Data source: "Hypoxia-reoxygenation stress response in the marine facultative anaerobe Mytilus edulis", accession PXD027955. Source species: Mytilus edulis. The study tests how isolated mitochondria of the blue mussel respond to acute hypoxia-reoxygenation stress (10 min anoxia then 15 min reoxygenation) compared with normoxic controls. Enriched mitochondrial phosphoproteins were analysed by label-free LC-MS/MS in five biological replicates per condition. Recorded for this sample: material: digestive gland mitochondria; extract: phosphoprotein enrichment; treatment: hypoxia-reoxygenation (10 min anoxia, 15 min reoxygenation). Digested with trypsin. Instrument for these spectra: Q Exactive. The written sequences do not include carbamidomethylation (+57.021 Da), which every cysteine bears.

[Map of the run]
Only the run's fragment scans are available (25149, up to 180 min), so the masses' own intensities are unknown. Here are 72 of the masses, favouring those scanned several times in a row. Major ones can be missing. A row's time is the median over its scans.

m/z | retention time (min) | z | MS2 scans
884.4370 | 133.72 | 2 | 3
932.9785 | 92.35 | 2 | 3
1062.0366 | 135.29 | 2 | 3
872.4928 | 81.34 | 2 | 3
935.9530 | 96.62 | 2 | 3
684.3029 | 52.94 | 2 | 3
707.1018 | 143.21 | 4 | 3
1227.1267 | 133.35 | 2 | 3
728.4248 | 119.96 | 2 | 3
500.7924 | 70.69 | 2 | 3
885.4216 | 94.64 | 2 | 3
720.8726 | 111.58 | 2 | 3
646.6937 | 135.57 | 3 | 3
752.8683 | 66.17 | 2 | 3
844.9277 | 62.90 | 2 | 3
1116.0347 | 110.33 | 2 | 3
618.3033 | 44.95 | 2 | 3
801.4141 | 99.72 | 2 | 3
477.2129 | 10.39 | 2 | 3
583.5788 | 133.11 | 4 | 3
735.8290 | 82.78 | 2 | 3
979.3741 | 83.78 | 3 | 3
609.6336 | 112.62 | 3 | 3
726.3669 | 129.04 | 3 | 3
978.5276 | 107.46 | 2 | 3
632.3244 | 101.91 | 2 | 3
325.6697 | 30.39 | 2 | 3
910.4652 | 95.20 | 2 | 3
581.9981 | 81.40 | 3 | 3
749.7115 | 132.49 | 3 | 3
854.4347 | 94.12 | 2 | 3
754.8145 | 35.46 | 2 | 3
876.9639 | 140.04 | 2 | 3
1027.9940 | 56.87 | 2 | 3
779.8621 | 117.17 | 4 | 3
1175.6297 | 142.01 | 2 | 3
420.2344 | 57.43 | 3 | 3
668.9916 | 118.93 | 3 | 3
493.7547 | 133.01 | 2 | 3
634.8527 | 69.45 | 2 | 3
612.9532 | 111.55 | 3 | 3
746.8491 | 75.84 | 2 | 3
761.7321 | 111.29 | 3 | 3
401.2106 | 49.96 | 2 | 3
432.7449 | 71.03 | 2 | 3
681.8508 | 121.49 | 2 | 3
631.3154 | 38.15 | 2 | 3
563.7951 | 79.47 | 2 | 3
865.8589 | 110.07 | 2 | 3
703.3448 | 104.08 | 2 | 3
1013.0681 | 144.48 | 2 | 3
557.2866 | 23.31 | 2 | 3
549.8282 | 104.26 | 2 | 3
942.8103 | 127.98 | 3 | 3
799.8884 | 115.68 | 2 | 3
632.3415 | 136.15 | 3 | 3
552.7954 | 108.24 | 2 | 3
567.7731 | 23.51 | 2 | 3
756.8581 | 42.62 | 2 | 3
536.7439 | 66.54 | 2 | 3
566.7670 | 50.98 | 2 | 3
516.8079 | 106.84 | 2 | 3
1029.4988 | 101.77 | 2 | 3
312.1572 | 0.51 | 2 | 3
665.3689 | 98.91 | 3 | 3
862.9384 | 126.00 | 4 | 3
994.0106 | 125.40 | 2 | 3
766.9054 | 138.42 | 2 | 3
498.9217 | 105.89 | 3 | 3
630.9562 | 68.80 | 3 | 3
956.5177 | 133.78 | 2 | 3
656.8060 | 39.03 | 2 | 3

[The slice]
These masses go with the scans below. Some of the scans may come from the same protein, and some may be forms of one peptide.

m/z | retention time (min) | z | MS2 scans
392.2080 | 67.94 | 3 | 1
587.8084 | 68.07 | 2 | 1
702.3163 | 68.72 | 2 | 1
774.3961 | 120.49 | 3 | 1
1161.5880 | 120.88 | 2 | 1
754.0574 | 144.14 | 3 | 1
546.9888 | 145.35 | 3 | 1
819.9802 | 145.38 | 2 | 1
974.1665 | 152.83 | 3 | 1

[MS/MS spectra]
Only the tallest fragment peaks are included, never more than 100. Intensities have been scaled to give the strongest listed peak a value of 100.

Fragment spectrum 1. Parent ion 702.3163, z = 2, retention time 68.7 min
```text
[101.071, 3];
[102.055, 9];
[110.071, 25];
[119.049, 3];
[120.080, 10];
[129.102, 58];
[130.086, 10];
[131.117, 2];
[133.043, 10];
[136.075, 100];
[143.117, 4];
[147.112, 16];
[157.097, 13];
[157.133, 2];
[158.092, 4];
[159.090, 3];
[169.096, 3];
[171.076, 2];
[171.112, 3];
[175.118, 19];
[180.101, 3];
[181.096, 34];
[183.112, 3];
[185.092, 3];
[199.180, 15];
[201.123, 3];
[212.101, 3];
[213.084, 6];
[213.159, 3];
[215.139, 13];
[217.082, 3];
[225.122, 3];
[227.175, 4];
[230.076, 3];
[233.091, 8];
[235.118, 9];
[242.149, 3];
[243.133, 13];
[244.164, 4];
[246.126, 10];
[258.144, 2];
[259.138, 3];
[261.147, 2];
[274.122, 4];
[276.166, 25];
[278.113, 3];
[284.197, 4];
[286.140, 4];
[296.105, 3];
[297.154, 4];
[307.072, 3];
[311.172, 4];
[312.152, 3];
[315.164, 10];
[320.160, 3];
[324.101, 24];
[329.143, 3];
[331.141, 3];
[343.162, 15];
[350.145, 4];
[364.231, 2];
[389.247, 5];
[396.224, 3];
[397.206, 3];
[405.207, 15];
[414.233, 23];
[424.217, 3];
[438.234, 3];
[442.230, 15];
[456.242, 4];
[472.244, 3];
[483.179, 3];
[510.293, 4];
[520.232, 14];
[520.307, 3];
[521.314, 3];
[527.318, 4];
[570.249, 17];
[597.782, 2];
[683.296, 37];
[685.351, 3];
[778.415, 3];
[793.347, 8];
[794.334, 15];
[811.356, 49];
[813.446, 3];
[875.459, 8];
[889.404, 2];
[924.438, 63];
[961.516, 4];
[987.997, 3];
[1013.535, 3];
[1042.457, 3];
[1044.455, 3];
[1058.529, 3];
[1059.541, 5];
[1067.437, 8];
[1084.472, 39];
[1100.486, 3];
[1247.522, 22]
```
Peptide matches:
* GVYCLQYDETR (very high)
Protein: FBXW1_11 (MEDL_4710, A0A8S3Q253)
Marked peaks: 175.118 y1 | 276.166 y2 | 405.207 y3 | 520.232 y4 | 683.296 y5 | 811.356 y6 | 924.438 y7 | 1084.472 y8 | 1247.522 y9 | 157.097 b2 | 320.160 b3 | 158.092 y1-NH3 | 259.138 y2-NH3 | 793.347 y6-H2O | 794.334 y6-NH3 | 1067.437 y8-NH3 | 129.102 a2 | 242.149 internal LQ | 246.126 internal CL-CO | 274.122 internal CL | 296.105 internal YC-CO | 324.101 internal YC | 101.071 imm Q | 102.055 imm E | 133.043 imm C(cam) | 136.075 imm Y

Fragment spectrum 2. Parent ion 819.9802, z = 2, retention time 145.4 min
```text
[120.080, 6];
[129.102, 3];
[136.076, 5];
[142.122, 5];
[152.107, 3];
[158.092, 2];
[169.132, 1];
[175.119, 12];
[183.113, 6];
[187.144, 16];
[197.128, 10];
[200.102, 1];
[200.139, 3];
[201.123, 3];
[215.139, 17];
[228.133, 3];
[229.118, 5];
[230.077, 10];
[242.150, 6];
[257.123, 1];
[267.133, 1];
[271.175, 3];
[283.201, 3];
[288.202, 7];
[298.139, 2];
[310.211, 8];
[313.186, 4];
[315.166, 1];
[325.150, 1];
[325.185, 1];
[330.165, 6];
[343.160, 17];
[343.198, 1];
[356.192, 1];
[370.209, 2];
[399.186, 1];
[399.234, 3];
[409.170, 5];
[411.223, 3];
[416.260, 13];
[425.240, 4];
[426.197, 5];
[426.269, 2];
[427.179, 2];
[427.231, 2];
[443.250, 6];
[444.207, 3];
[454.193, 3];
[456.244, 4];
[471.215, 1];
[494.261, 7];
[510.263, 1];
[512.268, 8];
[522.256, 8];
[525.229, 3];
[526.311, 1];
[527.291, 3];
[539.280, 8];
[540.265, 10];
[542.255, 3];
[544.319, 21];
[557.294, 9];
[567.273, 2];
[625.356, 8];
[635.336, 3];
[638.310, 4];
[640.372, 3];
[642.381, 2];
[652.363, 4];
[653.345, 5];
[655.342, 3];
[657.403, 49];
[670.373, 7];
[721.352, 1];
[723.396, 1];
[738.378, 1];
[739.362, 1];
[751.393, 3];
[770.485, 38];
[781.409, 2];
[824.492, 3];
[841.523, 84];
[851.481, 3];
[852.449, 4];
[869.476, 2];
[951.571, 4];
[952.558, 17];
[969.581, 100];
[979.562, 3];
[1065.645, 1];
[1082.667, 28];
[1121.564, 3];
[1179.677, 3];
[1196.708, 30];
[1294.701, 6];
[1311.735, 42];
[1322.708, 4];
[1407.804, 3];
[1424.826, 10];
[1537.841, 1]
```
Peptide matches:
* LTIDNLQAILQQIR (very high)
Protein: Peroxisomal biogenesis factor 3 (MEDL_11337, A0A8S3QI41)
Marked peaks: 175.119 y1 | 288.202 y2 | 416.260 y3 | 544.319 y4 | 657.403 y5 | 770.485 y6 | 841.523 y7 | 969.581 y8 | 1082.667 y9 | 1196.708 y10 | 1311.735 y11 | 1424.826 y12 | 215.139 b2 | 443.250 b4 | 557.294 b5 | 670.373 b6 | 869.476 b8 | 158.092 y1-NH3 | 271.175 y2-NH3 | 399.234 y3-NH3 | 526.311 y4-H2O | 527.291 y4-NH3 | 640.372 y5-NH3 | 824.492 y7-NH3 | 952.558 y8-NH3 | 1065.645 y9-NH3 | 1179.677 y10-NH3 | 1294.701 y11-NH3 | 1407.804 y12-NH3 | 197.128 b2-H2O | 310.211 b3-H2O | 425.240 b4-H2O | 539.280 b5-H2O | 540.265 b5-NH3 | 652.363 b6-H2O | 653.345 b6-NH3 | 781.409 b7-NH3 | 852.449 b8-NH3 | 187.144 a2 | 642.381 a6 | 200.102 internal QA | 200.139 internal NL-CO | 201.123 internal ID-CO | 228.133 internal NL | 229.118 internal ID | 230.077 internal DN | 242.150 internal LQ | 257.123 internal QQ | 313.186 internal LQA | 330.165 internal TID | 343.160 internal IDN | 356.192 internal NLQ | 370.209 internal LQQ | 426.269 internal LQAI | 427.231 internal NLQA | 444.207 internal TIDN | 456.244 internal IDNL

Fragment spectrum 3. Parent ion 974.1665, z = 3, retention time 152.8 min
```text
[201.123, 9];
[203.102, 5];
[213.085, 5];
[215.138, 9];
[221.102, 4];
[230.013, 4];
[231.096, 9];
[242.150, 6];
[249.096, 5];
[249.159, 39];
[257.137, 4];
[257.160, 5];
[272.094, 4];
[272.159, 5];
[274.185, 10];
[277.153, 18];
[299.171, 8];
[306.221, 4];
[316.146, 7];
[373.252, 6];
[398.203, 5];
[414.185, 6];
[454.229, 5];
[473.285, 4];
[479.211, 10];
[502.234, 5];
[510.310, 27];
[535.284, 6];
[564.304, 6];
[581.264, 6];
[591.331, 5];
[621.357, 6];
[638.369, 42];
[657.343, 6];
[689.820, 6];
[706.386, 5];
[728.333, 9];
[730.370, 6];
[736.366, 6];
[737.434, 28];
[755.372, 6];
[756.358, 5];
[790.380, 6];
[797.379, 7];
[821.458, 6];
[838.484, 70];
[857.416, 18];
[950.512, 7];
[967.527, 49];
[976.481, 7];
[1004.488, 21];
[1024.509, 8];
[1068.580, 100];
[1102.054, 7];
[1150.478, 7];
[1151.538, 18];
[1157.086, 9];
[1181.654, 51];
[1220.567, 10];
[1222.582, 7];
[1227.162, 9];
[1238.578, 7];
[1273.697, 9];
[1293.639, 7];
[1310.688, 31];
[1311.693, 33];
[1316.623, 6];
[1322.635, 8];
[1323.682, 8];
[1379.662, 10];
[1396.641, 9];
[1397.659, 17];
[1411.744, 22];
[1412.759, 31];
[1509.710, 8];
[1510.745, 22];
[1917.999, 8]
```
Peptide matches:
* YLSDIQHFFSTGLTELTETVQHVVR (very high)
Protein: Peroxisomal biogenesis factor 3 (MEDL_11337, A0A8S3QI41)
Marked peaks: 274.185 y2 | 373.252 y3 | 510.310 y4 | 638.369 y5 | 737.434 y6 | 838.484 y7 | 967.527 y8 | 1068.580 y9 | 1181.654 y10 | 591.331 y10++ | 1310.688 y11 | 1411.744 y12 | 277.153 b2 | 479.211 b4 | 857.416 b7 | 1004.488 b8 | 1151.538 b9 | 1238.578 b10 | 1396.641 b12 | 1509.710 b13 | 755.372 b13++ | 257.160 y2-NH3 | 821.458 y7-NH3 | 1220.567 b10-H2O | 689.820 b12-H2O++ | 797.379 b14-NH3++ | 249.159 a2 | 976.481 a8 | 201.123 internal LS | 203.102 internal TE-CO | 213.085 internal TE-H2O | 215.138 internal LT | 231.096 internal TE | 242.150 internal IQ | 272.159 internal TGL | 316.146 internal LSD | 1311.693 y11 13C | 1412.759 y12 13C

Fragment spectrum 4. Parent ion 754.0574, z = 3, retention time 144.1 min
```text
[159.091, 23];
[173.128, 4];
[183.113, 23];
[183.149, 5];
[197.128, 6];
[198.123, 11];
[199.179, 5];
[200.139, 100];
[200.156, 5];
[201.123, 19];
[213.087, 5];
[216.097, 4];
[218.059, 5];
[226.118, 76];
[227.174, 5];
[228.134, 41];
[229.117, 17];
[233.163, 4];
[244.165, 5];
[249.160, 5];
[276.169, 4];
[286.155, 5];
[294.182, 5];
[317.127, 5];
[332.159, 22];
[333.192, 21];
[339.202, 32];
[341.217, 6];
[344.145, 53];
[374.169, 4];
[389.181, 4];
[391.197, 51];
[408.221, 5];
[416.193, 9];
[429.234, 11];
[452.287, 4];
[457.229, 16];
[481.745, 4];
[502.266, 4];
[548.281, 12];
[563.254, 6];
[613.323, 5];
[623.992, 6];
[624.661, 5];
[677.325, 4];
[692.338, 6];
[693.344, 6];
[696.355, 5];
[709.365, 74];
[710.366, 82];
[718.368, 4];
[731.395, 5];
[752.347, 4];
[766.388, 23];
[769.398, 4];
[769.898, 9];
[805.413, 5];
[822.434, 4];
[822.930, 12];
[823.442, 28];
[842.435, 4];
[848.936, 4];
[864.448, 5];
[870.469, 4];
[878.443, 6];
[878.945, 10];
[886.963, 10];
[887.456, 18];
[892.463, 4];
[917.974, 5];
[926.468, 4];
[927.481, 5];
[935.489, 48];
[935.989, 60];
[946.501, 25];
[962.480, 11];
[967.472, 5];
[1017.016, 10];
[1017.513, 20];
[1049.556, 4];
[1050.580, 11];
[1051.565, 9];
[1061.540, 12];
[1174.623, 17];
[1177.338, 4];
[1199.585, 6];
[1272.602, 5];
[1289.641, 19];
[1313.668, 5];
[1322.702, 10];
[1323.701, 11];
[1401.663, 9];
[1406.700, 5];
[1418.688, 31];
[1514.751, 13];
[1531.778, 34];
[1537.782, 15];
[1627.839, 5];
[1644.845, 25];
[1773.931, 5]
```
Peptide matches:
* NLYPQIIEDIDRIETNWK (very high)
Protein: FBXW1_11 (MEDL_4710, A0A8S3Q253)
Marked peaks: 333.192 y2 | 548.281 y4 | 677.325 y5 | 946.501 y7 | 1061.540 y8 | 1174.623 y9 | 1289.641 y10 | 1418.688 y11 | 1531.778 y12 | 766.388 y12++ | 1644.845 y13 | 822.930 y13++ | 886.963 y14++ | 935.489 y15++ | 623.992 y15+++ | 1017.016 y16++ | 228.134 b2 | 391.197 b3 | 1272.602 y10-NH3 | 1401.663 y11-NH3 | 1514.751 y12-NH3 | 1627.839 y13-NH3 | 878.443 y14-NH3++ | 926.468 y15-H2O++ | 374.169 b3-NH3 | 200.139 a2 | 339.202 internal PQI | 344.145 internal DID | 389.181 internal YPQ | 452.287 internal PQII | 502.266 internal LYPQ | 696.355 internal PQIIED | 159.091 imm W | 878.945 y14-NH3++ 13C | 935.989 y15++ 13C | 1017.513 y16++ 13C

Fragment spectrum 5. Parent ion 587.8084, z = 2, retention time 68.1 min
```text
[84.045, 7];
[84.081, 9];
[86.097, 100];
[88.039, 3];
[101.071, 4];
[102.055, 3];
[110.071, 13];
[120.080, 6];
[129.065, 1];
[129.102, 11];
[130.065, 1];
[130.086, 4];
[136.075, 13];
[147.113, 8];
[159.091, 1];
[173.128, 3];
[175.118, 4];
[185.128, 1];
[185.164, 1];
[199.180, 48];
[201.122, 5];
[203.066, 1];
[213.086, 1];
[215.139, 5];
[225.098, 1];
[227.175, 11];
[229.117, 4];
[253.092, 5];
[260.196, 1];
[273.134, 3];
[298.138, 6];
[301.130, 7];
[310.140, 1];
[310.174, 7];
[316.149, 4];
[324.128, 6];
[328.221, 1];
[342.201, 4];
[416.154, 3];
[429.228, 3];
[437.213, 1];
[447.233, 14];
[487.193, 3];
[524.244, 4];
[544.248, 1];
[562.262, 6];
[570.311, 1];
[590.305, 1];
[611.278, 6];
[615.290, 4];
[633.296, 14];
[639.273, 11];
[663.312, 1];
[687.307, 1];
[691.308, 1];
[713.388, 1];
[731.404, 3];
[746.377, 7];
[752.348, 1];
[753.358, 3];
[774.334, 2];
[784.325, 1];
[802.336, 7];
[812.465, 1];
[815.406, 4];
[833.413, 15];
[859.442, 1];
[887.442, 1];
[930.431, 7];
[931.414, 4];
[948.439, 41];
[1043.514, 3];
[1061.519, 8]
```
Peptide matches:
* LLDSLADHYK (very high)
Protein: Peroxisomal biogenesis factor 3 (MEDL_11337, A0A8S3QI41)
Marked peaks: 147.113 y1 | 310.174 y2 | 447.233 y3 | 562.262 y4 | 633.296 y5 | 746.377 y6 | 833.413 y7 | 948.439 y8 | 1061.519 y9 | 227.175 b2 | 342.201 b3 | 429.228 b4 | 129.102 y1-H2O | 130.086 y1-NH3 | 544.248 y4-H2O | 615.290 y5-H2O | 815.406 y7-H2O | 930.431 y8-H2O | 931.414 y8-NH3 | 1043.514 y9-H2O | 199.180 a2 | 173.128 internal SL-CO | 185.128 internal LA | 201.122 internal SL | 203.066 internal DS | 225.098 internal DH-CO | 229.117 internal LD | 253.092 internal DH | 273.134 internal HY-CO | 298.138 internal LDS-H2O | 301.130 internal HY | 316.149 internal LDS | 324.128 internal ADH | 416.154 internal DHY | 437.213 internal LADH | 487.193 internal ADHY | 84.081 imm K-NH3 | 86.097 imm L/I | 88.039 imm D | 110.071 imm H | 136.075 imm Y

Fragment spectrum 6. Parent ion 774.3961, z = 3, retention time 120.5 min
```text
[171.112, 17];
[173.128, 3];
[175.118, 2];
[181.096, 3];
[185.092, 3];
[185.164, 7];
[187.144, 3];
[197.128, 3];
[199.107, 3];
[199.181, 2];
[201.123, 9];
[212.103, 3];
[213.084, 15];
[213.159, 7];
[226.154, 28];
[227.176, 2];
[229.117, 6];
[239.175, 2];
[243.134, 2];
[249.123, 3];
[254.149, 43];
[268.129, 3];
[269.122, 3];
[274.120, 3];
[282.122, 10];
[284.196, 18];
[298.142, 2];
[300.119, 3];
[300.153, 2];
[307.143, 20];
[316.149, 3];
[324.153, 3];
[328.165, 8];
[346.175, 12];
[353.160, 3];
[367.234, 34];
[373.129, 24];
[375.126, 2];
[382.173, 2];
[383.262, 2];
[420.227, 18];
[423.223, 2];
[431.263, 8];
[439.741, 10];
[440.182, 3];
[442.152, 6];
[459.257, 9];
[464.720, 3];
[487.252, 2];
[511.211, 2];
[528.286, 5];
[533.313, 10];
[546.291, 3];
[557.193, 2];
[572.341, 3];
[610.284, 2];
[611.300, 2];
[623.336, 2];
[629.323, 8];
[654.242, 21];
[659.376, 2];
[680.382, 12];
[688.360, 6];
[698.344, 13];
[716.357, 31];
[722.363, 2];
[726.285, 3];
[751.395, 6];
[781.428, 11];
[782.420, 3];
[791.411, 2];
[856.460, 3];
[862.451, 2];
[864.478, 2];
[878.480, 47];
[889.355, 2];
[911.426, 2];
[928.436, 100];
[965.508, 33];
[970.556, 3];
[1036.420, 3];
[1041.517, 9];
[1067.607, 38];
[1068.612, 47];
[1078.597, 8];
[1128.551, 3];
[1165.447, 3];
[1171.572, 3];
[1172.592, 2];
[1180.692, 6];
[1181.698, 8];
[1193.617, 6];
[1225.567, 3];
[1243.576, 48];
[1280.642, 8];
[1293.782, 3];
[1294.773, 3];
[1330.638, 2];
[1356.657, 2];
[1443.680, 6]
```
Peptide matches:
* ERIETSPDISDLSPTFILCK (very high)
Protein: Peroxisomal biogenesis factor 3 (MEDL_11337, A0A8S3QI41)
Marked peaks: 307.143 y2 | 420.227 y3 | 533.313 y4 | 680.382 y5 | 781.428 y6 | 878.480 y7 | 439.741 y7++ | 965.508 y8 | 1078.597 y9 | 1193.617 y10 | 1280.642 y11 | 528.286 b4 | 629.323 b5 | 716.357 b6 | 928.436 b8 | 464.720 b8++ | 1041.517 b9 | 1128.551 b10 | 1243.576 b11 | 1356.657 b12 | 1443.680 b13 | 722.363 b13++ | 688.360 y12-H2O++ | 269.122 b2-NH3 | 698.344 b6-H2O | 1225.567 b11-H2O | 171.112 internal PT-CO | 173.128 internal IS-CO | 181.096 internal PT-H2O | 185.092 internal SP | 199.107 internal PT | 199.181 internal IL-CO | 201.123 internal IS | 227.176 internal IL | 229.117 internal DI | 243.134 internal IE | 249.123 internal TF | 274.120 internal LC | 298.142 internal DIS-H2O | 300.119 internal SPD | 316.149 internal DIS | 328.165 internal PTF-H2O | 346.175 internal PTF | 459.257 internal PTFI | 572.341 internal PTFIL

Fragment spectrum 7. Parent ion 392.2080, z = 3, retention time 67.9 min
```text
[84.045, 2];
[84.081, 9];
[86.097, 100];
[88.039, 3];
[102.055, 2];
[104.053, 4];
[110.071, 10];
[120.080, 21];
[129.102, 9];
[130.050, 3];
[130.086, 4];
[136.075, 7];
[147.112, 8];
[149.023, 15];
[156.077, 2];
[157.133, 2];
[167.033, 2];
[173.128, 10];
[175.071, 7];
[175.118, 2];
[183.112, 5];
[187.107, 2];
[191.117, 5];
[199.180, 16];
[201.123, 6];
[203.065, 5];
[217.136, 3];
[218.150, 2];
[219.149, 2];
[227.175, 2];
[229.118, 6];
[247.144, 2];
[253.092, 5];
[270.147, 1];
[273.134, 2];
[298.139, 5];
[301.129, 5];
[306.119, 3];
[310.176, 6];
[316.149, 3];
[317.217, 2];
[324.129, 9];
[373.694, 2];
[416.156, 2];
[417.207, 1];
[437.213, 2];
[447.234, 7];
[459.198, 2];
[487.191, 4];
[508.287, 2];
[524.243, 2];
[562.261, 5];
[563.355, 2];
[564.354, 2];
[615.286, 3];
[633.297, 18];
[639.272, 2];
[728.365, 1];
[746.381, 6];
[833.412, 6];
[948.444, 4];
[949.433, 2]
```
The same neutral mass as scan 5, in a different charge state and at about the same time. Recurring here: that scan's y1, y2, y3, y4, y5, y6, y7 and y8.
Peptide matches:
* LLDSLADHYK (very high)
Protein: Peroxisomal biogenesis factor 3 (MEDL_11337, A0A8S3QI41)
Marked peaks: 147.112 y1 | 310.176 y2 | 447.234 y3 | 562.261 y4 | 633.297 y5 | 746.381 y6 | 373.694 y6++ | 833.412 y7 | 417.207 y7++ | 948.444 y8 | 227.175 b2 | 129.102 y1-H2O | 130.086 y1-NH3 | 615.286 y5-H2O | 728.365 y6-H2O | 199.180 a2 | 173.128 internal SL-CO | 175.071 internal DS-CO | 183.112 internal SL-H2O | 201.123 internal SL | 203.065 internal DS | 229.118 internal LD | 253.092 internal DH | 273.134 internal HY-CO | 298.139 internal LDS-H2O | 301.129 internal HY | 316.149 internal LDS | 324.129 internal ADH | 416.156 internal DHY | 437.213 internal LADH | 487.191 internal ADHY | 84.081 imm K-NH3 | 86.097 imm L/I | 88.039 imm D | 110.071 imm H | 136.075 imm Y

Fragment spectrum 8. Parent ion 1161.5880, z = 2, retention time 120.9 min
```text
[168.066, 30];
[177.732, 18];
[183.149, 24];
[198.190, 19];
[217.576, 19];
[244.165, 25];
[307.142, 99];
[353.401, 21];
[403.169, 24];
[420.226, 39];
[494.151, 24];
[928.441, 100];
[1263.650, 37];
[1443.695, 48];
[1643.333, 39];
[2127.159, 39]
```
Peptide matches:
* ERIETSPDISDLSPTFILCK as its M+1 isotope (low)
Protein: Peroxisomal biogenesis factor 3 (MEDL_11337, A0A8S3QI41), if the peptide is right
Marked peaks: 307.142 y2 | 420.226 y3 | 928.441 b8 | 1443.695 b13 | 1263.650 y11-NH3

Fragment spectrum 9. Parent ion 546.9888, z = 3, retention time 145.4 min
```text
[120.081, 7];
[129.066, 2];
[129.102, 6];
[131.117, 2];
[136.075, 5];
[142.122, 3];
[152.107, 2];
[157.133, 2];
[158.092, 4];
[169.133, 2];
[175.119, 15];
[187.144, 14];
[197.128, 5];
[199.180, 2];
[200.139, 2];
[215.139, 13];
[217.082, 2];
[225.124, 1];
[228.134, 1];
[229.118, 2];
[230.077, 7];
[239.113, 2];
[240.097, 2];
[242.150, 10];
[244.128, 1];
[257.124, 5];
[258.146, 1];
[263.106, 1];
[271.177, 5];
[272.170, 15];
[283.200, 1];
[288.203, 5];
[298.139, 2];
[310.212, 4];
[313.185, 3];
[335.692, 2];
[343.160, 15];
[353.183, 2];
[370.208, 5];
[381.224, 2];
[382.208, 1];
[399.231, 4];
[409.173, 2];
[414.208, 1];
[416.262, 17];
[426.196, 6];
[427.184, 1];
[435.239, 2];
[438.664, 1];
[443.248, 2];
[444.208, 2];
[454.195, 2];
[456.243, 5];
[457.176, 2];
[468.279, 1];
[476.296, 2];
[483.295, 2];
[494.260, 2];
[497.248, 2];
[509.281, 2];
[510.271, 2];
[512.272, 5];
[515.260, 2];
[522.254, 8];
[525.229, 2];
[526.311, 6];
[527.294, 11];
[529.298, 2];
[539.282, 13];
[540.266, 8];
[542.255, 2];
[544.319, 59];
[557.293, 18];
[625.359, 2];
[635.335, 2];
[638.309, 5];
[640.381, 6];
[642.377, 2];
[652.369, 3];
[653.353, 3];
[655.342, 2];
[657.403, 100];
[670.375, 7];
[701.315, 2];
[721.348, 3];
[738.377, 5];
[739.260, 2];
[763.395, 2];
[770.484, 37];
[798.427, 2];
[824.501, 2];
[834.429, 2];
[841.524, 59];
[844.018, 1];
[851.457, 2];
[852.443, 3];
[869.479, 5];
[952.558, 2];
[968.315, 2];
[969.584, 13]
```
Same neutral mass as scan 2, in a different charge state and at about the same time. Shared peaks include that scan's y1, y2, y3, y4, y5, y6, y7 and y8.
Peptide matches:
* LTIDNLQAILQQIR (very high)
Protein: Peroxisomal biogenesis factor 3 (MEDL_11337, A0A8S3QI41)
Marked peaks: 175.119 y1 | 288.203 y2 | 416.262 y3 | 544.319 y4 | 657.403 y5 | 770.484 y6 | 841.524 y7 | 969.584 y8 | 215.139 b2 | 443.248 b4 | 557.293 b5 | 670.375 b6 | 798.427 b7 | 869.479 b8 | 158.092 y1-NH3 | 271.177 y2-NH3 | 399.231 y3-NH3 | 526.311 y4-H2O | 527.294 y4-NH3 | 640.381 y5-NH3 | 824.501 y7-NH3 | 952.558 y8-NH3 | 197.128 b2-H2O | 310.212 b3-H2O | 539.282 b5-H2O | 540.266 b5-NH3 | 652.369 b6-H2O | 653.353 b6-NH3 | 851.457 b8-H2O | 852.443 b8-NH3 | 187.144 a2 | 529.298 a5 | 642.377 a6 | 200.139 internal NL-CO | 228.134 internal NL | 229.118 internal ID | 230.077 internal DN | 242.150 internal LQ | 257.124 internal QQ | 313.185 internal LQA | 343.160 internal IDN | 370.208 internal LQQ | 444.208 internal TIDN | 456.243 internal IDNL | 483.295 internal ILQQ

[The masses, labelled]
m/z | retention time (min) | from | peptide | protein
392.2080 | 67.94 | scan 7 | LLDSLADHYK | Peroxisomal biogenesis factor 3 (A0A8S3QI41)
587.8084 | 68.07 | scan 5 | LLDSLADHYK | Peroxisomal biogenesis factor 3 (A0A8S3QI41)
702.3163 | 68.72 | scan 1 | GVYCLQYDETR | FBXW1_11 (A0A8S3Q253)
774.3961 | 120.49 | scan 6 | ERIETSPDISDLSPTFILCK | Peroxisomal biogenesis factor 3 (A0A8S3QI41)
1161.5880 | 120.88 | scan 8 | ERIETSPDISDLSPTFILCK as its M+1 isotope (uncertain) | Peroxisomal biogenesis factor 3 (A0A8S3QI41), if the peptide is right
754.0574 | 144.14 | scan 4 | NLYPQIIEDIDRIETNWK | FBXW1_11 (A0A8S3Q253)
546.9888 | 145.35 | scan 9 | LTIDNLQAILQQIR | Peroxisomal biogenesis factor 3 (A0A8S3QI41)
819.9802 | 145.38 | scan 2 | LTIDNLQAILQQIR | Peroxisomal biogenesis factor 3 (A0A8S3QI41)
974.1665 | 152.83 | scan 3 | YLSDIQHFFSTGLTELTETVQHVVR | Peroxisomal biogenesis factor 3 (A0A8S3QI41)

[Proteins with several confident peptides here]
- Scans 1 and 4: 2 peptides of FBXW1_11 (MEDL_4710, A0A8S3Q253). These scans cover residues 182-199 and 217-227 of its 683 residues.
- Scans 2, 3, 5, 6, 7 and 9: 4 peptides of Peroxisomal biogenesis factor 3 (MEDL_11337, A0A8S3QI41). These scans cover residues 167-191, 203-236 and 284-293 of its 364 residues. Scan 8 may belong here too.